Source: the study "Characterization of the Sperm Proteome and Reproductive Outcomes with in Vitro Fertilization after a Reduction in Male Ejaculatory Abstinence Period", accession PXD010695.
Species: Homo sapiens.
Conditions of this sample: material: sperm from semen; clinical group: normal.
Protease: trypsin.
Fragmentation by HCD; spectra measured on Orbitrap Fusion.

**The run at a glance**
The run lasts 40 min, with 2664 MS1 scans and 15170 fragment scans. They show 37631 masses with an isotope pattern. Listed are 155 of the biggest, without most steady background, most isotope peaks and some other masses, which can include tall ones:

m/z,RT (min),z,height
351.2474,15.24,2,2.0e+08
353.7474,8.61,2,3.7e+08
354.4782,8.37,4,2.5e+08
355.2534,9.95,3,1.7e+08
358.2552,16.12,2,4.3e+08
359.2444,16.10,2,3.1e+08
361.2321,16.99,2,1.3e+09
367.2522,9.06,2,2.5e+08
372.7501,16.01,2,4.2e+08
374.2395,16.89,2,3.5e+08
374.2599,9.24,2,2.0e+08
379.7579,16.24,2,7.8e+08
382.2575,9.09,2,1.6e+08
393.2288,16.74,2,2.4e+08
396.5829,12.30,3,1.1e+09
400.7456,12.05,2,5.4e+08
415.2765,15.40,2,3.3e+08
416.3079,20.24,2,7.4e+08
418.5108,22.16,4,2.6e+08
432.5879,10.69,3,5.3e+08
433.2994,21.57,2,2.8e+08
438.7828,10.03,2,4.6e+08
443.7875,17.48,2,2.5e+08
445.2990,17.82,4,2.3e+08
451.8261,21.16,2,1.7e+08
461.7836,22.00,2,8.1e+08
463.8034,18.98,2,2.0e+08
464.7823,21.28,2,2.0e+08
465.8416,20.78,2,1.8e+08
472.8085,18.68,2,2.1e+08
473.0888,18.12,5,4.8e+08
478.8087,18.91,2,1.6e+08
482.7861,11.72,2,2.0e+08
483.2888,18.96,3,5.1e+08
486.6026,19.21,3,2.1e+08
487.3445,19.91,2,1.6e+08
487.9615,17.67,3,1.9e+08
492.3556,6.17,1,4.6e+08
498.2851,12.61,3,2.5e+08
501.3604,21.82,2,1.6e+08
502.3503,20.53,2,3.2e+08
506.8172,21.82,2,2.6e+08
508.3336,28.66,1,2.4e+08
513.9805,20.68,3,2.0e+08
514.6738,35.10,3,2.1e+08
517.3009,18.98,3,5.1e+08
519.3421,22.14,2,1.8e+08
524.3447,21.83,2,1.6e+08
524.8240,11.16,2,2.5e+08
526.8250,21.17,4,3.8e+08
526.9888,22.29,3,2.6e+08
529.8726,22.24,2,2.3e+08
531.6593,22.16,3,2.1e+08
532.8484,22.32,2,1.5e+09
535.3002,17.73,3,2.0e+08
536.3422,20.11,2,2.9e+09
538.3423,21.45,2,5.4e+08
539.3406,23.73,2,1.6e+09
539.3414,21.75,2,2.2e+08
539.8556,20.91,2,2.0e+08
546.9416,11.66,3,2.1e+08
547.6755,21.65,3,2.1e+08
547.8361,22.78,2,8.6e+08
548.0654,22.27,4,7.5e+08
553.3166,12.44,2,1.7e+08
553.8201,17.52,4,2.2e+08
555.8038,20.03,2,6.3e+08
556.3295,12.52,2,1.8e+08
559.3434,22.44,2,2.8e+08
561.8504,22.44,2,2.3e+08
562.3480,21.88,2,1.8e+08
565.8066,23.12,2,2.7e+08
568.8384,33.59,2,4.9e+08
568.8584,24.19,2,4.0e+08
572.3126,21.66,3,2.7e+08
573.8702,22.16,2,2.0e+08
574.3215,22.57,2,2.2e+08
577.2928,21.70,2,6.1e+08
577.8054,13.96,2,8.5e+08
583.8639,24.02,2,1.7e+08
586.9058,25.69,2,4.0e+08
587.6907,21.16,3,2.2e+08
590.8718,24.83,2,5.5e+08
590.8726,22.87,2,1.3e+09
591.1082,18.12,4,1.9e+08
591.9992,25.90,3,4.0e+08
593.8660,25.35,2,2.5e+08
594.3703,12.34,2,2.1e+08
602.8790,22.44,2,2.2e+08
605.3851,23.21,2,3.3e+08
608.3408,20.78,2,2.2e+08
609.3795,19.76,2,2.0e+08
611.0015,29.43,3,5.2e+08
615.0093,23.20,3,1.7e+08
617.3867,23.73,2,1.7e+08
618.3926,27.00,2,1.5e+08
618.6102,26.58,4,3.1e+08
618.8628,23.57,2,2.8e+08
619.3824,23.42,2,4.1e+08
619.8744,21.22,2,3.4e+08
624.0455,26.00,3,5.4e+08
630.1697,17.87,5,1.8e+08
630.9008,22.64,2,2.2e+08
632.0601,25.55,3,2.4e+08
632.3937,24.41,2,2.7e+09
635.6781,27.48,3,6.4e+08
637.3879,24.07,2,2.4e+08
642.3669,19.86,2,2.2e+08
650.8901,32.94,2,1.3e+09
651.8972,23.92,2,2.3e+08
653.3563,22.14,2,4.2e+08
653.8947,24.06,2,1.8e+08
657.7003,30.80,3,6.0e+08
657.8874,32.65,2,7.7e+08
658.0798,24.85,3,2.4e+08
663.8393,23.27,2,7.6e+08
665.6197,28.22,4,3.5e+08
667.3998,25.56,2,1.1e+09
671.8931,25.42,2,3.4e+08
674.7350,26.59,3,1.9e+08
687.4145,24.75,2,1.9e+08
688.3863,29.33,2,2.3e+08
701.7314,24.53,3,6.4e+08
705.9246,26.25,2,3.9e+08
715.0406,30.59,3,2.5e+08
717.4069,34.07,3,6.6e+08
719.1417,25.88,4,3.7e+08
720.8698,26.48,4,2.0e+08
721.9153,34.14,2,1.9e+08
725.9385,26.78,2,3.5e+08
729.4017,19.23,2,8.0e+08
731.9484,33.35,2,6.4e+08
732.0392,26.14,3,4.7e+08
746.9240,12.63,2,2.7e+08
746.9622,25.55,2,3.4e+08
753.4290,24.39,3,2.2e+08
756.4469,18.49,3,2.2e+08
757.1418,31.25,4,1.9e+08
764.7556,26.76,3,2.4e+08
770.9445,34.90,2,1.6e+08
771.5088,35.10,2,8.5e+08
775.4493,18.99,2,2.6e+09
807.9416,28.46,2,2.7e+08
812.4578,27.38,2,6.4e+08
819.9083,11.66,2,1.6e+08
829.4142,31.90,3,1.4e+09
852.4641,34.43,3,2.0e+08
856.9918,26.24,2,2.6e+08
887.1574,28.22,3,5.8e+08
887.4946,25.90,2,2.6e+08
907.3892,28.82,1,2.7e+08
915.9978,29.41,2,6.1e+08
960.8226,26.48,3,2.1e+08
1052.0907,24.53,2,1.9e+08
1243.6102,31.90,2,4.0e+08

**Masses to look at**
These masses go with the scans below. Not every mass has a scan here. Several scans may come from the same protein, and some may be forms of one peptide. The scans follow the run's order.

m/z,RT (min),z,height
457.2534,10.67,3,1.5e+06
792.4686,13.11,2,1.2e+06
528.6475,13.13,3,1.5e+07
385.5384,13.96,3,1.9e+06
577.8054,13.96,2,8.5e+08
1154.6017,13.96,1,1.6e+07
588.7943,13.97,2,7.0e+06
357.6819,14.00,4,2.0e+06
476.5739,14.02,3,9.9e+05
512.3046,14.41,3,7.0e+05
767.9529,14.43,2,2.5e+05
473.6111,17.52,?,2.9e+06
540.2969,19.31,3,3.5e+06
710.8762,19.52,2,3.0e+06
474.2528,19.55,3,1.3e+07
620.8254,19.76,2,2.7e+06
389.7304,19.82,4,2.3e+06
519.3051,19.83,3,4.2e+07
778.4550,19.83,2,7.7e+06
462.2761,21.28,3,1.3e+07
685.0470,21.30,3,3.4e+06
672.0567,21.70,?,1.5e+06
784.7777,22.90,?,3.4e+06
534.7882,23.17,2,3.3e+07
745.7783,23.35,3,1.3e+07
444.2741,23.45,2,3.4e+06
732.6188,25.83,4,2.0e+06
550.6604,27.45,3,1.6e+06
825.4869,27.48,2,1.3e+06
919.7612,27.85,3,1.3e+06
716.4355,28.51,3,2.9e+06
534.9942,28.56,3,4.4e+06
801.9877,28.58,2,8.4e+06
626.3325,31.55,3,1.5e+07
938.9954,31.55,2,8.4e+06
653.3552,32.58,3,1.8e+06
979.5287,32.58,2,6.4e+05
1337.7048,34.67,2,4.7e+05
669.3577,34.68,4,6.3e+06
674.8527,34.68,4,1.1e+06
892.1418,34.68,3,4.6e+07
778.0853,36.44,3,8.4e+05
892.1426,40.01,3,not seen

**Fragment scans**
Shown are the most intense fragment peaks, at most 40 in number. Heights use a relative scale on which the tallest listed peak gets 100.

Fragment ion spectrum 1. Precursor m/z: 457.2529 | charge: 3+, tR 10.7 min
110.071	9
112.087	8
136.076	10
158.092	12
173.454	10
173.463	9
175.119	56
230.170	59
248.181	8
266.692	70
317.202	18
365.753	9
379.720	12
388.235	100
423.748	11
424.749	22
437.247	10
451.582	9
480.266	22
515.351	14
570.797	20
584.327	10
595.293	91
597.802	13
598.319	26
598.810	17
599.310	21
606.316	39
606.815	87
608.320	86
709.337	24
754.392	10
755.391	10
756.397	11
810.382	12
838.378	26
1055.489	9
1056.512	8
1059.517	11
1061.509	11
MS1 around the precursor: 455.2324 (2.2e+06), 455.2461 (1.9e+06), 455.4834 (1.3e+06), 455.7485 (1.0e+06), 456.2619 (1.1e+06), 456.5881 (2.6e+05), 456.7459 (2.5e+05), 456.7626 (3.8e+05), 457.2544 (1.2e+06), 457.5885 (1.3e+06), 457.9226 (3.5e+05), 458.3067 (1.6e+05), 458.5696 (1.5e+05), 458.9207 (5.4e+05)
Matched peaks:
y4^2+: 388.235
b3: 595.293
y2^2+: 266.692
intact tag: 230.170
y1: 175.119
b5: 838.378
b6^2+: 598.319
b4: 709.337
b2: 480.266
b1: 317.202
y2-17: 515.351
y4-17^2+: 379.720
y1-17: 158.092
a5: 810.382
imm. Y: 136.076
p-17^3+: 451.582
imm. R-17: 112.087
Match: [TMT6plex]-SYDNEK[TMT6plex]R (prob. 0.99)
From: Cilia- and flagella-associated protein 58 (CFAP58, Q5T655)

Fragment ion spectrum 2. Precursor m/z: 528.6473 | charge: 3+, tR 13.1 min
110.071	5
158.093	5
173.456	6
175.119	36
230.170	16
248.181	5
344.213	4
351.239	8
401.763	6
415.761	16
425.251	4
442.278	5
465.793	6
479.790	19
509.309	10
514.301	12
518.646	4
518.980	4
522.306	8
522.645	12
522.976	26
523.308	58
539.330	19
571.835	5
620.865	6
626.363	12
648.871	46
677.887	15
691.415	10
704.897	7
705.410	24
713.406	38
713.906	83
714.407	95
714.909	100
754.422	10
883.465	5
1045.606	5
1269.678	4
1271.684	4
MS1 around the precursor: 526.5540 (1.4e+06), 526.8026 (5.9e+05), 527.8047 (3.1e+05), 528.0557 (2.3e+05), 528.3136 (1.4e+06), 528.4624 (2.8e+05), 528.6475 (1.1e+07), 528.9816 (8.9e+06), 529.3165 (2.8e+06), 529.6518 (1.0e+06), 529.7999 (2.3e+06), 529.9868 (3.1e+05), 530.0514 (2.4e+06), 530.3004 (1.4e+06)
Matched peaks:
b5^2+: 523.308
b8^2+: 648.871
y1: 175.119
p-17^3+: 522.976
b9^2+: 705.410
y5: 539.330
b4^2+: 479.790
b3^2+: 415.761
intact tag: 230.170
y6: 626.363
p-18^3+: 522.645
b5-18^2+: 514.301
y7: 754.422
b2^2+: 351.239
y5-17: 522.306
y9^2+: 620.865
y4: 442.278
y1-17: 158.093
y8: 883.465
b6^2+: 571.835
b5: 1045.606
y4-17: 425.251
b1: 344.213
Match: [TMT6plex]-NK[TMT6plex]EQSPPGLR (prob. 0.99)
From: Protein FAM209B (FAM209B, Q5JX69) (or a close relative)

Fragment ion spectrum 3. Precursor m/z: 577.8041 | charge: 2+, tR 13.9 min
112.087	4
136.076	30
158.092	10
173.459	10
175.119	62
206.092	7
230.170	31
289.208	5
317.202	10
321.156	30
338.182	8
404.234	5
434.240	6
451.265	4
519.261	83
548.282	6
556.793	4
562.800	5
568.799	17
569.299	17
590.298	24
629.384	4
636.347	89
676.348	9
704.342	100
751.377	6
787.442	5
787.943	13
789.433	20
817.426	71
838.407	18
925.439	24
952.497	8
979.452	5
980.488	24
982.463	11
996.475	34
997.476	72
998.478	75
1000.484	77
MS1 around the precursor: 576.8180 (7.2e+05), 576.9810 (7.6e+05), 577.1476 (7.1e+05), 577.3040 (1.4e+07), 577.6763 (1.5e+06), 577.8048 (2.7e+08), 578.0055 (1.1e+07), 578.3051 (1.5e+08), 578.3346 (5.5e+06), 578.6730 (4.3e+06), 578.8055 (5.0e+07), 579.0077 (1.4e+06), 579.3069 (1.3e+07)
Matched peaks:
b5: 704.342
y5: 636.347
b3: 519.261
b6: 817.426
y1: 175.119
intact tag: 230.170
imm. Y: 136.076
y2-17: 321.156
b4: 590.298
b7: 980.488
a6: 789.433
y7: 838.407
p-18^2+ isotope: 569.299
p-18^2+: 568.799
y1-17: 158.092
b1: 317.202
a5: 676.348
y2: 338.182
a7: 952.497
y3-17: 434.240
y6: 751.377
y4-17: 548.282
b2: 404.234
a1: 289.208
y3: 451.265
imm. R-17: 112.087
Match: [TMT6plex]-SSDANLYR (prob. 0.99)
From: Cathelicidin antimicrobial peptide (CAMP, P49913)

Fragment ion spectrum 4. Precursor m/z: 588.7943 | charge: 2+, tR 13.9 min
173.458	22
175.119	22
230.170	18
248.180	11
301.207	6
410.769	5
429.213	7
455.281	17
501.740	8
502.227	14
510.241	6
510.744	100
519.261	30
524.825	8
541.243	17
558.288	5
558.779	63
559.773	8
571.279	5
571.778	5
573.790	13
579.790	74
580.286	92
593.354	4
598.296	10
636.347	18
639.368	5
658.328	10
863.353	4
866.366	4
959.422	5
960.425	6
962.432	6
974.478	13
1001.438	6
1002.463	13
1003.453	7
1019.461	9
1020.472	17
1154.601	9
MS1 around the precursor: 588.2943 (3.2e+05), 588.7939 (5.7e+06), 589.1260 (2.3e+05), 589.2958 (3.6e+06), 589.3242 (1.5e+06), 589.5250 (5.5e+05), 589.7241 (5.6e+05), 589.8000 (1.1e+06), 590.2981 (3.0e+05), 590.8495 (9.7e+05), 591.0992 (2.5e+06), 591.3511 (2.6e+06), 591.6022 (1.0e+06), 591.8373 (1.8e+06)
Matched peaks: none
Match: not identified

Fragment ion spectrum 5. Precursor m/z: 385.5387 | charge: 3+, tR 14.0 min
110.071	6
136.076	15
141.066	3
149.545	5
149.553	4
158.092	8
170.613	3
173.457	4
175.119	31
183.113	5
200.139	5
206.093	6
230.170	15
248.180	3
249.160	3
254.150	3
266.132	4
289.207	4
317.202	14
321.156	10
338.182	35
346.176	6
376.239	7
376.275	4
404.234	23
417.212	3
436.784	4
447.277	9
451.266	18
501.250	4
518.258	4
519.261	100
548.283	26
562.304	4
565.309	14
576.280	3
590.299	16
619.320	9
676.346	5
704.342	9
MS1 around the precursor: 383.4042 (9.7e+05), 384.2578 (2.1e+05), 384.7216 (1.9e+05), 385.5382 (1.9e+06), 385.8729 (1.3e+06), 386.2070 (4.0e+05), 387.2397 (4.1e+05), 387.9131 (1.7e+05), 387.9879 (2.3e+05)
Same neutral mass as scan 3, in a different charge state and at about the same time. The peaks in common include that scan's b1, b2, b3, b4, b5, y1, y2 and y3.
Matched peaks:
b3: 519.261
y2: 338.182
y1: 175.119
y4-17: 548.283
b2: 404.234
y3: 451.266
b4: 590.299
imm. Y: 136.076
intact tag: 230.170
b1: 317.202
y4: 565.309
y2-17: 321.156
b5: 704.342
y5-17: 619.320
y1-17: 158.092
a2: 376.239
a5: 676.346
a1: 289.207
a4: 562.304
b3-18: 501.250
Match: [TMT6plex]-SSDANLYR (prob. 0.99)
From: Cathelicidin antimicrobial peptide (CAMP, P49913)

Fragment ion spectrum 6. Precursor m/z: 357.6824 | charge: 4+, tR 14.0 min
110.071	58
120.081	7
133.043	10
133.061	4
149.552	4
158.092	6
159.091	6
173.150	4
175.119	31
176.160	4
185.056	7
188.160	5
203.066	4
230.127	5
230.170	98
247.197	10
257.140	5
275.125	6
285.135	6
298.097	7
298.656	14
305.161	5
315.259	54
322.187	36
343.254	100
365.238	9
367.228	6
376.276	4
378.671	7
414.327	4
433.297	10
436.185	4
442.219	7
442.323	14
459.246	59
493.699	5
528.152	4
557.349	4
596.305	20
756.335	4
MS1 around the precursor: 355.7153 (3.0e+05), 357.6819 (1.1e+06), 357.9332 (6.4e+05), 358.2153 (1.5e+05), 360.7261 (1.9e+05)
Matched peaks:
b1: 343.254
intact tag: 230.170
y3: 459.246
imm. H: 110.071
a1: 315.259
y2: 322.187
y1: 175.119
y4: 596.305
y4^2+: 298.656
b2: 442.323
imm. C(cam): 133.043
y5^2+: 378.671
y3-17: 442.219
C[Carbamidomethyl]H internal: 298.097
imm. F: 120.081
HF internal: 285.135
HH internal: 275.125
y1-17: 158.092
HF-28 internal: 257.140
y7^2+: 493.699
y2-17: 305.161
y3^2+: 230.127
y6^2+: 436.185
b3: 557.349
DDC[Carbamidomethyl]H internal: 528.152
y5: 756.335
a2: 414.327
Match: [TMT6plex]-LVDDC[Carbamidomethyl]HHFR (prob. 0.99)
From: Cytoplasmic dynein 2 heavy chain 1 (DYNC2H1, Q8NCM8)

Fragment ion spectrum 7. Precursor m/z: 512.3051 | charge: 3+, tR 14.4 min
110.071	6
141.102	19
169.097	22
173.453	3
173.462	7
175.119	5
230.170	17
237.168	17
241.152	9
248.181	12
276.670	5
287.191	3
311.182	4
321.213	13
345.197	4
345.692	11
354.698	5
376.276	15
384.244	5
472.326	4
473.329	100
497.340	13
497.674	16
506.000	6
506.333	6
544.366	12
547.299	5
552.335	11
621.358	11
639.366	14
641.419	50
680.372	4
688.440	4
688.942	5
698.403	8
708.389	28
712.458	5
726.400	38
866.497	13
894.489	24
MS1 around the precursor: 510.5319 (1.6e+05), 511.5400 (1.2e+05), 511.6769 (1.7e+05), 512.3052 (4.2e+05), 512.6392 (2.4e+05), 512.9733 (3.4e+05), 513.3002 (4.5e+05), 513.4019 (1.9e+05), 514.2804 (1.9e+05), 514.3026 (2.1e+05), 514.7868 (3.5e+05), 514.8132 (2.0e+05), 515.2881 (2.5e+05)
Matched peaks:
y2: 473.329
y4: 641.419
b6: 726.400
b6-18: 708.389
b8: 894.489
PA internal: 169.097
PA-28 internal: 141.102
intact tag: 230.170
y2^2+: 237.168
y1: 376.276
b5: 639.366
y4^2+: 321.213
a8: 866.497
y3: 544.366
b5-18: 621.358
b4: 552.335
a6: 698.403
y5: 712.458
b2: 384.244
b1: 287.191
Match: [TMT6plex]-GPPASSPAPAPK[TMT6plex] (prob. 0.99)
From: Zyxin (ZYX, Q15942)

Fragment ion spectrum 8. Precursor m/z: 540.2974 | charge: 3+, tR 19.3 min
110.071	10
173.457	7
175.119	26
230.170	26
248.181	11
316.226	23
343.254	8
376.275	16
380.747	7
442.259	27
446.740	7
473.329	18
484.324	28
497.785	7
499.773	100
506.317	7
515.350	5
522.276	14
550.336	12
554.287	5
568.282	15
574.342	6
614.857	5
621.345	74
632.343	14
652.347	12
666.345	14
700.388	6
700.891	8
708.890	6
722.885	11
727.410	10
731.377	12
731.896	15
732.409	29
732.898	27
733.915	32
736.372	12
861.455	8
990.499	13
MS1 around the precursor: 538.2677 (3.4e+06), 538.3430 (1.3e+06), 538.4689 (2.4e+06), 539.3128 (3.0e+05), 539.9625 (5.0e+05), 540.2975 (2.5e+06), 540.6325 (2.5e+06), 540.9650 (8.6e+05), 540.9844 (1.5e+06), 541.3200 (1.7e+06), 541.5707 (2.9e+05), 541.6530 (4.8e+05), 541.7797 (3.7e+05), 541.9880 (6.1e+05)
Matched peaks:
y8^2+: 499.773
b3: 621.345
y4: 484.324
y7^2+: 442.259
intact tag: 230.170
y1: 175.119
b7^2+: 568.282
b9^2+: 666.345
b4: 736.372
b10^2+: 722.885
y6: 727.410
b1: 343.254
b5^2+: 446.740
b2: 506.317
Match: [TMT6plex]-LYDDRNEPVLR (prob. 0.99)
From: Mucin-15 (MUC15, Q8N387)

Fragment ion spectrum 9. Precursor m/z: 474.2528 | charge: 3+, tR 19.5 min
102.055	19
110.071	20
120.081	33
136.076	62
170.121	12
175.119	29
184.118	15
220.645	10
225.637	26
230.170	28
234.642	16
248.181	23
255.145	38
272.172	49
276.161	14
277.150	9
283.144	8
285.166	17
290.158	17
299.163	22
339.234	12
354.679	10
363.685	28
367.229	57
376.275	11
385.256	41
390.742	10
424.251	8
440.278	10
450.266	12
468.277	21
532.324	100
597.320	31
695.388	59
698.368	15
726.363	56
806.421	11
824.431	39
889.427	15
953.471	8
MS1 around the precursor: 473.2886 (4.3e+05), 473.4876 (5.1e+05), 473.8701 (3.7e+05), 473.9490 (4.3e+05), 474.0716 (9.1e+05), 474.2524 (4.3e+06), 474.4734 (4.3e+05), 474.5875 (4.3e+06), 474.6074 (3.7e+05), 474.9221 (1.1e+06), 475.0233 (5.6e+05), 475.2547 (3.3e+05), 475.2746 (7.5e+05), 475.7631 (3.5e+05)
Matched peaks:
y4: 532.324
imm. Y: 136.076
y5: 695.388
b1: 367.229
b4: 726.363
y2: 272.172
y3: 385.256
y6: 824.431
y2-17: 255.145
imm. F: 120.081
b3: 597.320
y1: 175.119
intact tag: 230.170
b4^2+: 363.685
b2-18^2+: 225.637
b3^2+: 299.163
b2: 468.277
imm. H: 110.071
imm. E: 102.055
b3-18^2+: 290.158
b2^2+: 234.642
a4: 698.368
b5: 889.427
b1^2+: 184.118
b2-18: 450.266
a1: 339.234
y6-18: 806.421
b4-18^2+: 354.679
a2: 440.278
y7: 953.471
Match: [TMT6plex]-HTEEYFLPR (prob. 0.99)
From: Glutamine-dependent NAD(+) synthetase (NADSYN1, Q6IA69)

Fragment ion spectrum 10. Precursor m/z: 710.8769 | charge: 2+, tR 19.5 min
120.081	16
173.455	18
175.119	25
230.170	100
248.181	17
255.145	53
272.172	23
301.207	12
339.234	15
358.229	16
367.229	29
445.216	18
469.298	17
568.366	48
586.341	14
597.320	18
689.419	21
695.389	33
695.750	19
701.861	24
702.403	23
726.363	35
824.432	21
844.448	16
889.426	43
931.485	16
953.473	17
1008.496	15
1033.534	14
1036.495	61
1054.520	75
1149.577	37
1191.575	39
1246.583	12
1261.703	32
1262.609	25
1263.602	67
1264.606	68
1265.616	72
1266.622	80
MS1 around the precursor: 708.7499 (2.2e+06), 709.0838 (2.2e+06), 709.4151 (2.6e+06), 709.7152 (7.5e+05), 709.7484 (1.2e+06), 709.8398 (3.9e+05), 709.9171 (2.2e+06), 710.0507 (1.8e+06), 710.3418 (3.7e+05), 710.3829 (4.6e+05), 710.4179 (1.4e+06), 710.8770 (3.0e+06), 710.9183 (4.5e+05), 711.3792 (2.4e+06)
The same neutral mass as scan 9, at another charge and at about the same time. The peaks in common include scan 9's b3, b4, b5, y1, y2, y5, y6 and y7.
Matched peaks:
intact tag: 230.170
y8: 1054.520
b6: 1036.495
y2-17: 255.145
b5: 889.426
b7: 1149.577
b4: 726.363
y5: 695.389
b1: 367.229
y1: 175.119
y2: 272.172
y6: 824.432
b5^2+: 445.216
b3: 597.320
y7: 953.473
imm. F: 120.081
a6: 1008.496
a1: 339.234
Match: [TMT6plex]-HTEEYFLPR (prob. 0.99)
From: Glutamine-dependent NAD(+) synthetase (NADSYN1, Q6IA69)

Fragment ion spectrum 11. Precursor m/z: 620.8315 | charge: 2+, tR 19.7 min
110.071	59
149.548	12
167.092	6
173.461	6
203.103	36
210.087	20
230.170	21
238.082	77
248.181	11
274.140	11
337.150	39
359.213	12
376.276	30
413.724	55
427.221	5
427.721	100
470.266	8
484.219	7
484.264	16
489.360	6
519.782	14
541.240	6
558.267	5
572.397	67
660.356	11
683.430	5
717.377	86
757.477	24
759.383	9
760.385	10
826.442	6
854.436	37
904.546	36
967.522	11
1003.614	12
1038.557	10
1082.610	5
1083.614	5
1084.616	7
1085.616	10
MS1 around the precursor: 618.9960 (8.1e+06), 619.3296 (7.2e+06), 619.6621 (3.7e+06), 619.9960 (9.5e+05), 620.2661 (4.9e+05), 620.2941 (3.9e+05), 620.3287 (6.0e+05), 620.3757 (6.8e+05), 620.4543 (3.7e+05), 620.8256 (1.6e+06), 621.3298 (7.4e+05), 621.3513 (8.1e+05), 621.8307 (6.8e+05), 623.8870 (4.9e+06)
Matched peaks:
b6^2+: 427.721
b5: 717.377
imm. H: 110.071
b6: 854.436
y2: 203.103
intact tag: 230.170
b7^2+: 484.264
b8^2+: 519.782
b1: 359.213
b7: 967.522
b4: 660.356
y3: 274.140
b8: 1038.557
a6: 826.442
Match: [TMT6plex]-EPGFGHIAPS (prob. 0.98)
From: Cilia- and flagella-associated protein 90 (CFAP90, A4QMS7)

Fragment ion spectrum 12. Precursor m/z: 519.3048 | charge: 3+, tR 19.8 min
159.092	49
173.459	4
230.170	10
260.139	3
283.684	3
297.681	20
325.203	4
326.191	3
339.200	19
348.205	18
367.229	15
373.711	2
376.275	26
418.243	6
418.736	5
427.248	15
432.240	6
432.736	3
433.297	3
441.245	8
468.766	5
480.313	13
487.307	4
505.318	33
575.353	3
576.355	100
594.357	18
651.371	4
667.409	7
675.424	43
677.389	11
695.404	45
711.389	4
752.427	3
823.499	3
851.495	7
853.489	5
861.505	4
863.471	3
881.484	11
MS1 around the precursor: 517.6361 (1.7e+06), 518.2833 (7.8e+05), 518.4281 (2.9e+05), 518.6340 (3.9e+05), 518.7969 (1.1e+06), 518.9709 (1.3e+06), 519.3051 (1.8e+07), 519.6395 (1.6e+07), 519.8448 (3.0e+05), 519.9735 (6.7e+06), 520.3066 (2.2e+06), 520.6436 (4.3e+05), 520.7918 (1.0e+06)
Matched peaks:
y3: 576.355
imm. W: 159.092
b4: 695.404
y4: 675.424
y2: 505.318
y1: 376.275
b3^2+: 297.681
b4-18^2+: 339.200
b3: 594.357
b4^2+: 348.205
b1: 367.229
b2: 480.313
b5: 881.484
b4-18: 677.389
intact tag: 230.170
b5^2+: 441.245
a4: 667.409
b5-18^2+: 432.240
a5: 853.489
y5: 861.505
y2-18: 487.307
b5-17^2+: 432.736
b5-18: 863.471
Match: [TMT6plex]-HINTWVAEK[TMT6plex] (prob. 0.99)
From: Serpin B6 (SERPINB6, P35237)

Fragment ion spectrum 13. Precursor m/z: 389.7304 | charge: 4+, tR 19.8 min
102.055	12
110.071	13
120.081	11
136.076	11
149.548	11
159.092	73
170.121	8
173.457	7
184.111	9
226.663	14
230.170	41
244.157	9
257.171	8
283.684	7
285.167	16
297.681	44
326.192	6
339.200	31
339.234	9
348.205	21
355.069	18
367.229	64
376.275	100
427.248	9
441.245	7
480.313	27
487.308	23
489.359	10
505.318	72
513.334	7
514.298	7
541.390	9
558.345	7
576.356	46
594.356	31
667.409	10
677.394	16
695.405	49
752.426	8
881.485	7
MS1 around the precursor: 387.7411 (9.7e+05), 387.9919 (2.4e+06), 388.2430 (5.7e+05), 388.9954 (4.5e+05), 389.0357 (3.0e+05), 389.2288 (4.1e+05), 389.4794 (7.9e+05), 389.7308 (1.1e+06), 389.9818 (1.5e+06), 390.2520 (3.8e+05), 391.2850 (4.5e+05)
The same neutral mass as scan 12, in a different charge state and at about the same time. Recurring here: scan 12's b3^2+, b4, b4^2+, b5, b5^2+, y1, y2 and y3.
Matched peaks:
y1: 376.275
imm. W: 159.092
y2: 505.318
b1: 367.229
b4: 695.405
y3: 576.356
b3^2+: 297.681
intact tag: 230.170
b3: 594.356
b4-18^2+: 339.200
b2: 480.313
y2-18: 487.308
b4^2+: 348.205
b4-18: 677.394
imm. H: 110.071
imm. E: 102.055
a4: 667.409
a1: 339.234
y2-18^2+: 244.157
b5: 881.485
b5^2+: 441.245
y3-18: 558.345
Match: [TMT6plex]-HINTWVAEK[TMT6plex] (prob. 0.99)
From: Serpin B6 (SERPINB6, P35237)

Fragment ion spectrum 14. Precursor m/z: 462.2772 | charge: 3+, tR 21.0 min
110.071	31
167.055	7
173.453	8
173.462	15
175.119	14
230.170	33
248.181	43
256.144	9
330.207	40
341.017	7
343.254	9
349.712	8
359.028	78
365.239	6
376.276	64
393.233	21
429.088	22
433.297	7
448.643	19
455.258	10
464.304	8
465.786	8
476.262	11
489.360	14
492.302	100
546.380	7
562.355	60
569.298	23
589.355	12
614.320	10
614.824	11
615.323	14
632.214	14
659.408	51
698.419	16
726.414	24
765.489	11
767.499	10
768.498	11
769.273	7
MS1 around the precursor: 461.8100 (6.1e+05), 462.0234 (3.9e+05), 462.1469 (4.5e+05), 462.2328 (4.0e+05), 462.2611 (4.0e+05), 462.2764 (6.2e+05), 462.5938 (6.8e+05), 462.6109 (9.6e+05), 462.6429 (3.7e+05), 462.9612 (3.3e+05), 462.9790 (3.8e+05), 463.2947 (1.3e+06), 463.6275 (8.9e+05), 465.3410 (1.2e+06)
Matched peaks:
b2: 492.302
y1: 376.276
y2: 562.355
y3: 659.408
y3^2+: 330.207
intact tag: 230.170
imm. H: 110.071
b4: 726.414
b1: 393.233
a4: 698.419
b3: 589.355
a2: 464.304
a1: 365.239
Match: [TMT6plex]-YVPHPWK[TMT6plex] (prob. 0.99)
From: Cytoplasmic dynein 2 heavy chain 1 (DYNC2H1, Q8NCM8)

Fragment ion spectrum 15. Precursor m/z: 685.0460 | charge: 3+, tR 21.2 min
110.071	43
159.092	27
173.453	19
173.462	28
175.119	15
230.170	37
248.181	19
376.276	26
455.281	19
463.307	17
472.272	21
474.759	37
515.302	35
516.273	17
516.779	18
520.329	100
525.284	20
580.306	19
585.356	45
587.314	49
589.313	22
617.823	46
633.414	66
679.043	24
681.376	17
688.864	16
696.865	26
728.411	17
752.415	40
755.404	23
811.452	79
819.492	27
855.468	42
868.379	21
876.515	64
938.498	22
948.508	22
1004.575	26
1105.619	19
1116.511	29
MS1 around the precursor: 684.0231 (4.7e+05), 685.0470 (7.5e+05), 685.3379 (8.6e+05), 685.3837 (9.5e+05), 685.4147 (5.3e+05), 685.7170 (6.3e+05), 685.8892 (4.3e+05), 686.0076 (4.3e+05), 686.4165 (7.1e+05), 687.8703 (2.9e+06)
Matched peaks:
y3: 520.329
b5: 811.452
y4: 633.414
y6: 876.515
b9^2+: 617.823
b3: 585.356
imm. H: 110.071
intact tag: 230.170
b6^2+: 474.759
imm. W: 159.092
y5: 819.492
y7: 1004.575
y1: 376.276
p-18^3+: 679.043
b6: 948.508
b8^2+: 589.313
b2: 472.272
b7^2+: 525.284
y8: 1105.619
b8-18^2+: 580.306
b7-18^2+ isotope: 516.779
b7-18^2+: 516.273
y2: 463.307
Match: [TMT6plex]-QNLPEHTQGWLGSK[TMT6plex] (prob. 0.99)
From: Protein FAM209B (FAM209B, Q5JX69) (or a close relative)

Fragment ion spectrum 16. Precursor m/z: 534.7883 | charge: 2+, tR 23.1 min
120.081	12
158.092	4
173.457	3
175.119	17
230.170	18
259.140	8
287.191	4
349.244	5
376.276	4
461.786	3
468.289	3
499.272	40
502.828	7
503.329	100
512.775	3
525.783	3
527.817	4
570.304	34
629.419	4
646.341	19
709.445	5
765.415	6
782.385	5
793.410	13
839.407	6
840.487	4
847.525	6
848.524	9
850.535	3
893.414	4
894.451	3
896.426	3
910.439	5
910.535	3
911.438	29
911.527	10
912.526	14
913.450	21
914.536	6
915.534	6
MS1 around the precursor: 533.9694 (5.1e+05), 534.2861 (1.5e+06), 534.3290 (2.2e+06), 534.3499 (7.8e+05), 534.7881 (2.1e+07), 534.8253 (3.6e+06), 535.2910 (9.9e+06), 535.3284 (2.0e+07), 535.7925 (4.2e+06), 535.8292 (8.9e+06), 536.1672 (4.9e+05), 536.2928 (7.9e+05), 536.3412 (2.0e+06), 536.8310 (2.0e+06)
Matched peaks:
b3: 499.272
y4: 570.304
b4: 646.341
intact tag: 230.170
y1: 175.119
b5: 793.410
imm. F: 120.081
y2-17: 259.140
a5: 765.415
y6: 782.385
b1: 287.191
y1-17: 158.092
p-18^2+: 525.783
b6: 894.451
Match: [TMT6plex]-GPDFFTR (prob. 0.99)
From: Azurocidin (AZU1, P20160)

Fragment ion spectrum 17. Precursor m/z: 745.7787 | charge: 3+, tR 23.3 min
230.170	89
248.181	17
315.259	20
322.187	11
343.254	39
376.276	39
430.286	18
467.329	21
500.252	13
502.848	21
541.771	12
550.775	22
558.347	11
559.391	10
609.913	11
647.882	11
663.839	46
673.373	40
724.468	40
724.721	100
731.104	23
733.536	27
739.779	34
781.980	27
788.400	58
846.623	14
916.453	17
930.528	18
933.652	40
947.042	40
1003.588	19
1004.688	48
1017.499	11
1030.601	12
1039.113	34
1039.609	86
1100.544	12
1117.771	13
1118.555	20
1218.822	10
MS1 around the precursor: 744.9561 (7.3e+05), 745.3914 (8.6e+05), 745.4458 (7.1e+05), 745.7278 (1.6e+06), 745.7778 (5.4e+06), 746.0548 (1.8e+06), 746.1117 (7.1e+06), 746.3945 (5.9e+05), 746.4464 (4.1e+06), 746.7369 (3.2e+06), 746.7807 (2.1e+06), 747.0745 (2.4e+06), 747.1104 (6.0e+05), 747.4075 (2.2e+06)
Matched peaks:
intact tag: 230.170
b5: 788.400
y5: 1004.688
y13^2+: 947.042
y4: 933.652
b4: 673.373
y9^2+: 724.468
b1: 343.254
y1: 376.276
p-18^3+: 739.779
y2: 733.536
y10^2+: 781.980
y5^2+: 502.848
y4^2+: 467.329
b8: 1118.555
a1: 315.259
b13^2+: 930.528
b2: 430.286
b6: 916.453
y3: 846.623
y6: 1117.771
b8-18: 1100.544
y7^2+: 609.913
b7: 1017.499
b3: 558.347
y7: 1218.822
y6^2+: 559.391
Match: [TMT6plex]-LSQDDQTTIASLK[TMT6plex]K[TMT6plex] (prob. 0.99)
From: Cilia- and flagella-associated protein 58 (CFAP58, Q5T655)

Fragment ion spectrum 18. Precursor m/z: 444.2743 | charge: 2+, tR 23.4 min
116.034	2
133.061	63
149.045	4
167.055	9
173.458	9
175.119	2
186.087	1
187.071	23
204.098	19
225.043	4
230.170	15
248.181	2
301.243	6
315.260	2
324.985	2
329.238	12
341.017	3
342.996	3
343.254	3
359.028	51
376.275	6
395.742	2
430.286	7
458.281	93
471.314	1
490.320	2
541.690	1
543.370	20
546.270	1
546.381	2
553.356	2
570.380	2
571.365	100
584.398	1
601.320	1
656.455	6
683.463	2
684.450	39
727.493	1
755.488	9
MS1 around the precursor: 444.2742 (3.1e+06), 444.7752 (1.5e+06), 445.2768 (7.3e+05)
Matched peaks: none
Match: unidentified

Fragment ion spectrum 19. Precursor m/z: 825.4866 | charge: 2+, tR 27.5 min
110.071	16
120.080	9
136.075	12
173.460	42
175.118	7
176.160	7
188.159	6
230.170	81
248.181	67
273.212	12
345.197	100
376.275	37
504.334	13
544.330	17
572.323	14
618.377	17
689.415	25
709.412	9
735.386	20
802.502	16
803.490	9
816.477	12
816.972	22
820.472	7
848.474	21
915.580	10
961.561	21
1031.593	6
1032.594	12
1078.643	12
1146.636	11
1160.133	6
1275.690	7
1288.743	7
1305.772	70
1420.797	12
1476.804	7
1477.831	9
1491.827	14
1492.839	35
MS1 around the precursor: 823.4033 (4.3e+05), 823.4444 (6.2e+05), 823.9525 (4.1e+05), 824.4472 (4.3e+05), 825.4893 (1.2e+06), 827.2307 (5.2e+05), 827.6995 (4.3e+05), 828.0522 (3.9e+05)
Matched peaks:
b1: 345.197
intact tag: 230.170
y10: 1305.772
y1: 376.275
y4: 689.415
p-17^2+: 816.972
b7: 961.561
b6: 848.474
b5: 735.386
y3: 618.377
a4: 544.330
y5: 802.502
b4: 572.323
y2: 504.334
p-18^2+: 816.477
y7: 1078.643
imm. Y: 136.075
b8: 1032.594
b9: 1146.636
y6: 915.580
a6: 820.472
y10-17: 1288.743
Match: [TMT6plex]-N[Deamidated]GGIYLLANQK[TMT6plex] (prob. 0.99)
From: Glutamine-dependent NAD(+) synthetase (NADSYN1, Q6IA69)

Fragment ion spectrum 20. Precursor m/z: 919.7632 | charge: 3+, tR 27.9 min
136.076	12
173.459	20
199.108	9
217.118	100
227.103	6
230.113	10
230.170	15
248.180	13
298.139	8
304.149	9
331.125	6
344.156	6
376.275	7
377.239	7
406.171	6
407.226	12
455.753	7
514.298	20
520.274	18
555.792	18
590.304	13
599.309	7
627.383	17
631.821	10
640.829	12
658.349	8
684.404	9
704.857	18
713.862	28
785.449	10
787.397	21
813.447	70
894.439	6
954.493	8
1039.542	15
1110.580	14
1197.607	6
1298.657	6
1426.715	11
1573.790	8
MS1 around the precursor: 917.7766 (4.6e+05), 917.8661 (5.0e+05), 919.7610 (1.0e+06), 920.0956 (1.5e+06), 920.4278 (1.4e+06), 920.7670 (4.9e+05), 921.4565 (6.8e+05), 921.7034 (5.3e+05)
Matched peaks:
y2: 217.118
b5: 813.447
b11^2+: 713.862
b12^2+: 787.397
b2: 514.298
b7^2+: 520.274
b11-18^2+: 704.857
b8^2+: 555.792
b3: 627.383
b7: 1039.542
intact tag: 230.170
b8: 1110.580
b9-18^2+: 590.304
b10-18^2+: 640.829
imm. Y: 136.076
b5^2+: 407.226
b11: 1426.715
TQ internal: 230.113
a5: 785.449
y2-18: 199.108
b4: 684.404
y3: 304.149
PEA internal: 298.139
b12: 1573.790
b6^2+: 455.753
b9^2+: 599.309
b1: 377.239
b14-18^2+: 894.439
b9: 1197.607
b10: 1298.657
QNY internal: 406.171
TQN internal: 344.156
EP internal: 227.103
QDS internal: 331.125
Match: [TMT6plex]-FHLGEPEASTQFMTQNYQDSPT (prob. 0.99)
From: Phosphatidylethanolamine-binding protein 4 (PEBP4, Q96S96)

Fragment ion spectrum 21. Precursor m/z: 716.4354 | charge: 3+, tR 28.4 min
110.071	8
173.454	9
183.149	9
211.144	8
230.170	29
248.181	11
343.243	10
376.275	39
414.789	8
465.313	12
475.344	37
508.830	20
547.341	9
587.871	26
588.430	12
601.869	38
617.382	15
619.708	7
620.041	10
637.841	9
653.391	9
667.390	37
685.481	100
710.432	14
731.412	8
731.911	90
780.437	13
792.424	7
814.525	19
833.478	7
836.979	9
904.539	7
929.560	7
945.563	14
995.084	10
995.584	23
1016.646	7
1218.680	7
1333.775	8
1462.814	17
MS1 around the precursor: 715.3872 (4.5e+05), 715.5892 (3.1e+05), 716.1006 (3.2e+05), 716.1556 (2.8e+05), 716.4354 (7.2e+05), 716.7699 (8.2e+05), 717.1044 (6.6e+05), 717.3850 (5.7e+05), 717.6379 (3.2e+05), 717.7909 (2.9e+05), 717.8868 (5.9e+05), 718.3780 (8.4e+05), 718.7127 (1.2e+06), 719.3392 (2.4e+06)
Matched peaks:
y4: 685.481
b8^2+: 731.911
y1: 376.275
b6^2+: 601.869
b7^2+: 667.390
y2: 475.344
intact tag: 230.170
b5^2+: 508.830
y5: 814.525
b8: 1462.814
y6: 945.563
p-18^3+: 710.432
b9^2+: 780.437
b4^2+: 465.313
y3: 588.430
y4^2+: 343.243
b10^2+: 836.979
PI-28 internal: 183.149
b7: 1333.775
PI internal: 211.144
b3^2+: 414.789
b5: 1016.646
y8: 1218.680
Match: [TMT6plex]-QK[TMT6plex]ITSWMEPIVK[TMT6plex] (prob. 0.99)
From: Phosphatidylethanolamine-binding protein 4 (PEBP4, Q96S96)

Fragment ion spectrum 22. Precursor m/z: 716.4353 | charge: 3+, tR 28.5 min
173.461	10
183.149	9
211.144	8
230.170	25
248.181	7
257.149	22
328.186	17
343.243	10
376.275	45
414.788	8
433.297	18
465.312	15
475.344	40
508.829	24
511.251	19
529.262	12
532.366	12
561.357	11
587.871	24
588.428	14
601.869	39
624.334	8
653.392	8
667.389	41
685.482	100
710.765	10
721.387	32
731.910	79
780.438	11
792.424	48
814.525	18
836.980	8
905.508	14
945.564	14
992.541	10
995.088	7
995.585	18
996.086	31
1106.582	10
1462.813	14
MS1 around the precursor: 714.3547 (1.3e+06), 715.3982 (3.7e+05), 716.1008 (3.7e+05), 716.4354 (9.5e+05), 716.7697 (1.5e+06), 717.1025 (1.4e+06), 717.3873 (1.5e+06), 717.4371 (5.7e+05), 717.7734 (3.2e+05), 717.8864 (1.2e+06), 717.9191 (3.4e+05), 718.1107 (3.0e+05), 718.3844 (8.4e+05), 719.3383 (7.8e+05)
The same precursor as scan 21 and at about the same time. Shared peaks include that scan's b10^2+, y1, y2, y3, y4, y4^2+, y5 and y6.
Matched peaks:
y4: 685.482
b8^2+: 731.910
y1: 376.275
b7^2+: 667.389
y2: 475.344
b6^2+: 601.869
intact tag: 230.170
b5^2+: 508.829
y5: 814.525
b4^2+: 465.312
y6: 945.564
b8: 1462.813
y3: 588.428
b9^2+: 780.438
y4^2+: 343.243
p-17^3+: 710.765
PI-28 internal: 183.149
PI internal: 211.144
b10^2+: 836.980
b3^2+: 414.788
Match: [TMT6plex]-QK[TMT6plex]ITSWMEPIVK[TMT6plex] (prob. 0.99)
From: Phosphatidylethanolamine-binding protein 4 (PEBP4, Q96S96)

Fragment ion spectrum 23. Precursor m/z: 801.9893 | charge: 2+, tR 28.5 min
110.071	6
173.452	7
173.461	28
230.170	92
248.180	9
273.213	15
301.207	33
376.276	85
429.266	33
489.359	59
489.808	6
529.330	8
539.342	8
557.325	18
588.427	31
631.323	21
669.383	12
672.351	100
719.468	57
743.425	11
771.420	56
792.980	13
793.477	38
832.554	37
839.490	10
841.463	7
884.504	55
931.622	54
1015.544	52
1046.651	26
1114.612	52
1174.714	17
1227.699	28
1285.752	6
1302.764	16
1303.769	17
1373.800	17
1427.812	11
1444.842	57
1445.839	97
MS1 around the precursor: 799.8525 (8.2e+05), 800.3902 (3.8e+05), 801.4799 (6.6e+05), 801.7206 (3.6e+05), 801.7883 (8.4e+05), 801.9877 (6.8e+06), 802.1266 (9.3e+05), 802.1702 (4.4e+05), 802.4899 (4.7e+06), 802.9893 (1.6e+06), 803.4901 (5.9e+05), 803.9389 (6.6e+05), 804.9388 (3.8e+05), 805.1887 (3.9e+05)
Matched peaks:
b4: 672.351
intact tag: 230.170
y1: 376.276
y2: 489.359
y4: 719.468
b5: 771.420
b6: 884.504
y6: 931.622
b8: 1114.612
b7: 1015.544
p-17^2+: 793.477
y5: 832.554
b1: 301.207
b2: 429.266
y3: 588.427
b9: 1227.699
y7: 1046.651
b3: 557.325
y8: 1174.714
y9 isotope: 1303.769
y9: 1302.764
a1: 273.213
p-18^2+: 792.980
a5: 743.425
a3: 529.330
Match: [TMT6plex]-AQQDVIMVLK[TMT6plex] (prob. 0.99)
From: Lipopolysaccharide-responsive and beige-like anchor protein (LRBA, P50851)

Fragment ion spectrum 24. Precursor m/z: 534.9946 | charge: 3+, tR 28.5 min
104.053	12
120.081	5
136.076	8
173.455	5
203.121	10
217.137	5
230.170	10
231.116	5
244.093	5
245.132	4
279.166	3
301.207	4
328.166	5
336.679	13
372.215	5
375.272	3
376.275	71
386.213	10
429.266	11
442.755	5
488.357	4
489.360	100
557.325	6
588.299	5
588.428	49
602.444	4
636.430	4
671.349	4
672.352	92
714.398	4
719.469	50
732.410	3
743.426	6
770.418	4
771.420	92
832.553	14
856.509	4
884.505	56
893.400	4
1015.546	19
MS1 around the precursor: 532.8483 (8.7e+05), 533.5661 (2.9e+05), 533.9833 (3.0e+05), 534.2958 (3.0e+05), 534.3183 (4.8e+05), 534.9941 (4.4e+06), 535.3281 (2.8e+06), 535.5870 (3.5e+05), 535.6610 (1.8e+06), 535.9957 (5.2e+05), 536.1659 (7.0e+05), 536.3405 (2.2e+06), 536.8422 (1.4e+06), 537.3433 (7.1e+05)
The same neutral mass as scan 23, in a different charge state and at about the same time. Recurring here: that scan's b5, b6, b7, y1, y2, y3, y4 and y5.
Matched peaks:
y2: 489.360
b5: 771.420
b4: 672.352
y1: 376.275
b6: 884.505
y4: 719.469
y3: 588.428
b7: 1015.546
y5: 832.553
imm. M: 104.053
b2: 429.266
MV-28 internal: 203.121
intact tag: 230.170
b3: 557.325
a5: 743.426
IM-28 internal: 217.137
QD internal: 244.093
MV internal: 231.116
b1: 301.207
a6: 856.509
IM internal: 245.132
Match: [TMT6plex]-AQQDVIMVLK[TMT6plex] (prob. 0.99)
From: Lipopolysaccharide-responsive and beige-like anchor protein (LRBA, P50851)

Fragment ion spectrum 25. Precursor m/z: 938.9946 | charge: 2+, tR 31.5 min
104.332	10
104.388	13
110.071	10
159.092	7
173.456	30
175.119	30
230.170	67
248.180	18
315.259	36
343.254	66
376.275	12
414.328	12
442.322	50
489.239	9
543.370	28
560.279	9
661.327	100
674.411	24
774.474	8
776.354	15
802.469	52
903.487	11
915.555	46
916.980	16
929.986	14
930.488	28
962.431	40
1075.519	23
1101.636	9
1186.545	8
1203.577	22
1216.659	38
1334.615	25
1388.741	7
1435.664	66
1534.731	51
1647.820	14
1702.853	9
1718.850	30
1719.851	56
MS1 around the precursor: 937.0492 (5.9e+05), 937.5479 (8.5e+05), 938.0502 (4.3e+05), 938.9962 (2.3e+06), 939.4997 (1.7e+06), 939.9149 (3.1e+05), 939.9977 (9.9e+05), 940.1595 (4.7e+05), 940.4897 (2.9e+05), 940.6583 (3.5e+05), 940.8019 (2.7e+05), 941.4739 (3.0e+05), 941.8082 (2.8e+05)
Matched peaks:
y6: 661.327
intact tag: 230.170
y12: 1435.664
b1: 343.254
b5: 802.469
y13: 1534.731
b2: 442.322
b6: 915.555
y8: 962.431
b8: 1216.659
a1: 315.259
y1: 175.119
p-17^2+: 930.488
b3: 543.370
y11: 1334.615
b4: 674.411
y9: 1075.519
y10: 1203.577
y7: 776.354
p-18^2+: 929.986
a2: 414.328
b13: 1702.853
b7: 1101.636
y5: 560.279
y4: 489.239
a5: 774.474
y10-17: 1186.545
imm. W: 159.092
b10: 1388.741
Match: [TMT6plex]-LVTMQIWDTAGQER (prob. 0.99)
From: Ras-related protein Rab-7a (RAB7A, P51149)

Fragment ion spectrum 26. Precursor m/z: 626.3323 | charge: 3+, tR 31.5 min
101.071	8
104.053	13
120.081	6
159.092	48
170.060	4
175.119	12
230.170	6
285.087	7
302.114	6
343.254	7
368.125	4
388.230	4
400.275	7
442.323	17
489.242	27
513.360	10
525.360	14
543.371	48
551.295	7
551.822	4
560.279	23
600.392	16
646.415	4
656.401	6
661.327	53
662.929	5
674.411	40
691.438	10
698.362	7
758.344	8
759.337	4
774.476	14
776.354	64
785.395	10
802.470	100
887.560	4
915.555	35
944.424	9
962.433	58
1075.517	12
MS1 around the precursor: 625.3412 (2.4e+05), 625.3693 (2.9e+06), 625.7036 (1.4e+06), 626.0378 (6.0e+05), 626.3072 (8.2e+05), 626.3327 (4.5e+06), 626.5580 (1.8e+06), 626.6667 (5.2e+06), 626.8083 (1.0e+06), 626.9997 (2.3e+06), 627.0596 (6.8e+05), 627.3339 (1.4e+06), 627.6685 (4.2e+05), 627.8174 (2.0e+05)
Same neutral mass as scan 25, in a different charge state and at about the same time. Recurring here: scan 25's b6, y1, y4, y5, y6, y7, y8 and y9.
Matched peaks:
b5: 802.470
y7: 776.354
y8: 962.433
y6: 661.327
imm. W: 159.092
b3: 543.371
b4: 674.411
b6: 915.555
y4: 489.242
y5: 560.279
b2: 442.323
b3-18: 525.360
a5: 774.476
imm. M: 104.053
y9: 1075.517
y1: 175.119
y8-18: 944.424
y7-18: 758.344
imm. Q: 101.071
b1: 343.254
intact tag: 230.170
b4-18: 656.401
WD internal: 302.114
a4: 646.415
a6: 887.560
Match: [TMT6plex]-LVTMQIWDTAGQER (prob. 0.99)
From: Ras-related protein Rab-7a (RAB7A, P51149)

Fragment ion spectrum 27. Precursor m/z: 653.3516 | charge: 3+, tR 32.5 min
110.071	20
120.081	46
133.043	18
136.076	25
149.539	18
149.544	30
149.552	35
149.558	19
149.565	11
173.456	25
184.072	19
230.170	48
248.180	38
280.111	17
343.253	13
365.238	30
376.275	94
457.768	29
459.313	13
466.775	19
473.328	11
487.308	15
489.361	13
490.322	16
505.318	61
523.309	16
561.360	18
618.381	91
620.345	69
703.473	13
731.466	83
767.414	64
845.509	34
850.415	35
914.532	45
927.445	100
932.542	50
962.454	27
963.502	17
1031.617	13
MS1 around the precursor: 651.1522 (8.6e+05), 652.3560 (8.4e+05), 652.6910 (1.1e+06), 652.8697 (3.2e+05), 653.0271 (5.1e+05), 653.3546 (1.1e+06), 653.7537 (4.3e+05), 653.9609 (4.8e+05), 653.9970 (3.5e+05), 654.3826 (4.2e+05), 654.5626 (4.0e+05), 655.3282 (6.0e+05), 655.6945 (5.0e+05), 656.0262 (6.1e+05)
Matched peaks:
y5: 927.445
y1: 376.275
b4: 618.381
b5: 731.466
y3: 620.345
y4: 767.414
y2: 505.318
b7: 932.542
intact tag: 230.170
imm. F: 120.081
b7-18: 914.532
b6: 845.509
b3: 561.360
imm. C(cam): 133.043
b2: 490.322
y2-18: 487.308
b1: 343.253
a5: 703.473
b8: 1031.617
Match: [TMT6plex]-LFAGINSVC[Carbamidomethyl]FDEK[TMT6plex] (prob. 0.99)
From: Cytoplasmic dynein 2 heavy chain 1 (DYNC2H1, Q8NCM8)

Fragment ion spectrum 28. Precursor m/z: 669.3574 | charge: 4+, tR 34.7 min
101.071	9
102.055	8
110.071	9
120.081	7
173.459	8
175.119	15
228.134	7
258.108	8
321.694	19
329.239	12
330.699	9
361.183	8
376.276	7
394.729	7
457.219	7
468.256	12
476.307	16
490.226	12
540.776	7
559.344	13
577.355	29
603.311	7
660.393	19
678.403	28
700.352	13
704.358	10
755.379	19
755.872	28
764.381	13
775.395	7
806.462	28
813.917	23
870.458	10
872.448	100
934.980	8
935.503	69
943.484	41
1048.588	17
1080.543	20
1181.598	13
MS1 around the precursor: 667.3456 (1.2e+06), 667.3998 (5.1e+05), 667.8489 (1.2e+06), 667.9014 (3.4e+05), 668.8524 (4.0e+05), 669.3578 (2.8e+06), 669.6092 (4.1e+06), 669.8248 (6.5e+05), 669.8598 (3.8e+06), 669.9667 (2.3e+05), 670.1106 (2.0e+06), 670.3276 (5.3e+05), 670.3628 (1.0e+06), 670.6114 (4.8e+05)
Matched peaks:
y8: 872.448
b6: 935.503
y9: 943.484
b3: 577.355
y14-17^2+: 755.872
b4: 678.403
b5: 806.462
y15^2+: 813.917
y10: 1080.543
y14-18^2+: 755.379
b4-18: 660.393
b7: 1048.588
b2: 476.307
y1: 175.119
y13^2+: 700.352
b3-18: 559.344
y14^2+: 764.381
y11: 1181.598
b1: 329.239
y4: 490.226
y16^2+: 870.458
y6: 704.358
imm. H: 110.071
imm. Q: 101.071
QE internal: 258.108
imm. E: 102.055
y3: 361.183
y17^2+: 934.980
imm. F: 120.081
VQ internal: 228.134
y10^2+: 540.776
AFTH internal: 457.219
y7: 775.395
y5: 603.311
Match: [TMT6plex]-VFTTQELVQAFTHAPATLEADR (prob. 0.99)
From: Activator of 90 kDa heat shock protein ATPase homolog 1 (AHSA1, O95433)

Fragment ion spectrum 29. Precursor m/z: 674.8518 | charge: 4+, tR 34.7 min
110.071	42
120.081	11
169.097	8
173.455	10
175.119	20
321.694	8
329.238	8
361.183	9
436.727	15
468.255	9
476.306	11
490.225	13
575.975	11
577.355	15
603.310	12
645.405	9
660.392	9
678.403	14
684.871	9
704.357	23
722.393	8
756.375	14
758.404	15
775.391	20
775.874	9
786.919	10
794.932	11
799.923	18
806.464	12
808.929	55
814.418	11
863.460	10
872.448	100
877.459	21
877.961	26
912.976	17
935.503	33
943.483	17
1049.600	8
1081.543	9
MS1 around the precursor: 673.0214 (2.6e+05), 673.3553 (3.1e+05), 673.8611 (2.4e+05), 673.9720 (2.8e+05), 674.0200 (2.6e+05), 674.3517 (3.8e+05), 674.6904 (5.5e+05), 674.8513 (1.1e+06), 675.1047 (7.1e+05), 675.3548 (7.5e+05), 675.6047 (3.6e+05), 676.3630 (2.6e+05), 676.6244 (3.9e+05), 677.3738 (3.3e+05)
Compared with scan 28, the neutral mass is about 21.98 Da heavier. The peaks in common include that scan's y1, y3, y4, y5, y6, y7, y8 and y9.
Matched peaks:
y8: 872.448
imm. H: 110.071
b13^2+ isotope: 877.961
y6: 704.357
b13^2+: 877.459
y7: 775.391
y1: 175.119
y9: 943.483
b14^2+: 912.976
y8^2+: 436.727
b3: 577.355
b4: 678.403
y4: 490.225
b5: 806.464
y5: 603.310
b2: 476.306
imm. F: 120.081
b4-18: 660.392
y3: 361.183
AP internal: 169.097
b1: 329.238
Match: [TMT6plex]-VFTTQELVQAFTHAPATLEADR + a sodium ion in place of a proton (+21.982 Da) (site open) (prob. 0.90)
From: Activator of 90 kDa heat shock protein ATPase homolog 1 (AHSA1, O95433)

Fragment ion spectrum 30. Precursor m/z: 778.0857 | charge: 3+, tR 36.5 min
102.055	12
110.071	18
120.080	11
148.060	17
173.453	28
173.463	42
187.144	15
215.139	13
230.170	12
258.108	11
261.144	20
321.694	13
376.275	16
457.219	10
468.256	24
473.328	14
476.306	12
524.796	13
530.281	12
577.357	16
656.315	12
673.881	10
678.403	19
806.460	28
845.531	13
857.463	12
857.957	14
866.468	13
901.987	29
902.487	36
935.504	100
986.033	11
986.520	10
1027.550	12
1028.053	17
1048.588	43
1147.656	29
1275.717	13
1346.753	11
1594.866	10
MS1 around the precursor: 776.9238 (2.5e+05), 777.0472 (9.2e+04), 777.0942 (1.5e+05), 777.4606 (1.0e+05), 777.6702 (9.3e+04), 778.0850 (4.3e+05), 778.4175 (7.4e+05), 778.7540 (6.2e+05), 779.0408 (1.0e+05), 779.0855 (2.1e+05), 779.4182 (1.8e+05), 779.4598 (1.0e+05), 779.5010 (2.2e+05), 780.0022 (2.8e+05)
Compared with scan 28, the neutral mass is about 342.17 Da lighter. The peaks in common include that scan's b2, b3, b4, b5, b6 and b7. Shifted by that mass: scan 28's y4 to 148.060 (y1 here), y5 to 261.144 (y2 here), y8 to 530.281 (y5 here).
Matched peaks:
b6: 935.504
b7: 1048.588
b14^2+ isotope: 902.487
b8: 1147.656
b14^2+: 901.987
b5: 806.460
y2: 261.144
b4: 678.403
imm. H: 110.071
y1: 148.060
b17-18^2+ isotope: 1028.053
b3: 577.357
TL-28 internal: 187.144
b13-17^2+: 857.957
b9: 1275.717
b13^2+: 866.468
TL internal: 215.139
imm. E: 102.055
y5: 530.281
b17-18^2+: 1027.550
intact tag: 230.170
b13-18^2+: 857.463
b2: 476.306
QE internal: 258.108
b16^2+: 986.033
b10: 1346.753
imm. F: 120.080
b12: 1594.866
AFTH internal: 457.219
Match: [TMT6plex]-VFTTQELVQAFTHAPATLE (prob. 0.99)
From: Activator of 90 kDa heat shock protein ATPase homolog 1 (AHSA1, O95433)

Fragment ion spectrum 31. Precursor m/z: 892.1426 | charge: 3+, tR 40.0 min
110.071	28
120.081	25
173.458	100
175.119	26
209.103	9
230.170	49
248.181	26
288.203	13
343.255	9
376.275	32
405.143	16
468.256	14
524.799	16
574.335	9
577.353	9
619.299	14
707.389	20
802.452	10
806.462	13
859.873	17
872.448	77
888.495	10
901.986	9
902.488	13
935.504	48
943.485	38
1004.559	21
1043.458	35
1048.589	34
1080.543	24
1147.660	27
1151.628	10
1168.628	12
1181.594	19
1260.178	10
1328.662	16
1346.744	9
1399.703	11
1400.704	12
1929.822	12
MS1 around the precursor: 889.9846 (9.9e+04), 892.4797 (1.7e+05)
Same neutral mass as scan 28, at another charge, but 5 min later. The peaks in common include that scan's b5, b6, b7, y1, y8, y9, y10 and y11.
Matched peaks:
y8: 872.448
intact tag: 230.170
b6: 935.504
y9: 943.485
b7: 1048.589
imm. H: 110.071
b8: 1147.660
y1: 175.119
imm. F: 120.081
y10: 1080.543
y11: 1181.594
y12: 1328.662
b14^2+ isotope: 902.488
b5: 806.462
y13 isotope: 1400.704
y13: 1399.703
b14^2+: 901.986
HA internal: 209.103
b10: 1346.744
b3: 577.353
Match: [TMT6plex]-VFTTQELVQAFTHAPATLEADR (prob. 0.99)
From: Activator of 90 kDa heat shock protein ATPase homolog 1 (AHSA1, O95433)

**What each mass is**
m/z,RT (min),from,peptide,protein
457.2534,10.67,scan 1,[TMT6plex]-SYDNEK[TMT6plex]R,CFAP58
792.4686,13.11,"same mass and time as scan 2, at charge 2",[TMT6plex]-NK[TMT6plex]EQSPPGLR,FAM209B (or a close relative)
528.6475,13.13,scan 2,[TMT6plex]-NK[TMT6plex]EQSPPGLR,FAM209B (or a close relative)
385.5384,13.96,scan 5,[TMT6plex]-SSDANLYR,CAMP
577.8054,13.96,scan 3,[TMT6plex]-SSDANLYR,CAMP
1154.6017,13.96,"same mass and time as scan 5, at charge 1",[TMT6plex]-SSDANLYR,CAMP
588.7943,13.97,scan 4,unassigned,-
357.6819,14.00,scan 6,[TMT6plex]-LVDDC[Carbamidomethyl]HHFR,DYNC2H1
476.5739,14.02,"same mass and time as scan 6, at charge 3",[TMT6plex]-LVDDC[Carbamidomethyl]HHFR,DYNC2H1
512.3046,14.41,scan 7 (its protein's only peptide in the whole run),[TMT6plex]-GPPASSPAPAPK[TMT6plex],ZYX (rests on one peptide)
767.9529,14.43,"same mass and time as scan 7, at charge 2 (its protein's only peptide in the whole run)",[TMT6plex]-GPPASSPAPAPK[TMT6plex],ZYX (rests on one peptide)
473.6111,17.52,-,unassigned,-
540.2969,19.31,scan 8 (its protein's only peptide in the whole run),[TMT6plex]-LYDDRNEPVLR,MUC15 (rests on one peptide)
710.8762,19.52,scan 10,[TMT6plex]-HTEEYFLPR,NADSYN1
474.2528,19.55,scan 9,[TMT6plex]-HTEEYFLPR,NADSYN1
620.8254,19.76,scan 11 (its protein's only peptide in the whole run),[TMT6plex]-EPGFGHIAPS,CFAP90 (rests on one peptide)
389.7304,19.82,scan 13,[TMT6plex]-HINTWVAEK[TMT6plex],SERPINB6
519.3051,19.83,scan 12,[TMT6plex]-HINTWVAEK[TMT6plex],SERPINB6
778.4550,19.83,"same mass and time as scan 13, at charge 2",[TMT6plex]-HINTWVAEK[TMT6plex],SERPINB6
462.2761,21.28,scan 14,[TMT6plex]-YVPHPWK[TMT6plex],DYNC2H1
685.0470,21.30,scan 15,[TMT6plex]-QNLPEHTQGWLGSK[TMT6plex],FAM209B (or a close relative)
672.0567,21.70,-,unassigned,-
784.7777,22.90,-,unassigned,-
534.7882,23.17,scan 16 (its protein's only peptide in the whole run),[TMT6plex]-GPDFFTR,AZU1 (rests on one peptide)
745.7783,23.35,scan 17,[TMT6plex]-LSQDDQTTIASLK[TMT6plex]K[TMT6plex],CFAP58
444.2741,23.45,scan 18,unassigned,-
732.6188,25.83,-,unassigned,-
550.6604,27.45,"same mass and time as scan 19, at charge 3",[TMT6plex]-N[Deamidated]GGIYLLANQK[TMT6plex],NADSYN1
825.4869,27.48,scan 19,[TMT6plex]-N[Deamidated]GGIYLLANQK[TMT6plex],NADSYN1
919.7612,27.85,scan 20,[TMT6plex]-FHLGEPEASTQFMTQNYQDSPT,PEBP4
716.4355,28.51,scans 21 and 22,[TMT6plex]-QK[TMT6plex]ITSWMEPIVK[TMT6plex],PEBP4
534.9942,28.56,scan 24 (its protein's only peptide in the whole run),[TMT6plex]-AQQDVIMVLK[TMT6plex],LRBA (rests on one peptide)
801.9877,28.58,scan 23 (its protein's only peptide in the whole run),[TMT6plex]-AQQDVIMVLK[TMT6plex],LRBA (rests on one peptide)
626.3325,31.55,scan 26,[TMT6plex]-LVTMQIWDTAGQER,RAB7A
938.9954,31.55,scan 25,[TMT6plex]-LVTMQIWDTAGQER,RAB7A
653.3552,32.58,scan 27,[TMT6plex]-LFAGINSVC[Carbamidomethyl]FDEK[TMT6plex],DYNC2H1
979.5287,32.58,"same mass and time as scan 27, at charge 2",[TMT6plex]-LFAGINSVC[Carbamidomethyl]FDEK[TMT6plex],DYNC2H1
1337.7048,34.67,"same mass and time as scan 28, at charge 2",[TMT6plex]-VFTTQELVQAFTHAPATLEADR,AHSA1
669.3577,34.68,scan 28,[TMT6plex]-VFTTQELVQAFTHAPATLEADR,AHSA1
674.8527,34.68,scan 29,[TMT6plex]-VFTTQELVQAFTHAPATLEADR with a sodium ion in place of a proton (+21.982 Da); the site is not settled,AHSA1
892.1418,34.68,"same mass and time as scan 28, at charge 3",[TMT6plex]-VFTTQELVQAFTHAPATLEADR,AHSA1
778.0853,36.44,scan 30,[TMT6plex]-VFTTQELVQAFTHAPATLE,AHSA1
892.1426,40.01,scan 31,[TMT6plex]-VFTTQELVQAFTHAPATLEADR,AHSA1

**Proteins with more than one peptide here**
- Scans 1 and 17: 2 peptides of Cilia- and flagella-associated protein 58 (CFAP58, Q5T655). These scans cover residues 53-59 and 84-97 of its 872 residues.
- Scans 2 and 15: 2 peptides of Protein FAM209B (FAM209B, Q5JX69). These scans cover residues 46-59 and 82-91 of its 171 residues. Each could also come from a close relative.
- Scans 6, 14 and 27: 3 peptides of Cytoplasmic dynein 2 heavy chain 1 (DYNC2H1, Q8NCM8). These scans cover residues 309-315, 1100-1108 and 1457-1469 of its 4307 residues.
- Scans 9, 10 and 19: 2 peptides of Glutamine-dependent NAD(+) synthetase (NADSYN1, Q6IA69). These scans cover residues 137-145 and 223-233 of its 706 residues.
- Scans 20, 21 and 22: 2 peptides of Phosphatidylethanolamine-binding protein 4 (PEBP4, Q96S96). These scans cover residues 69-80 and 184-205 of its 227 residues.
- Scans 28, 29, 30 and 31: 2 peptides of Activator of 90 kDa heat shock protein ATPase homolog 1 (AHSA1, O95433). These scans cover residues 225-246 of its 338 residues.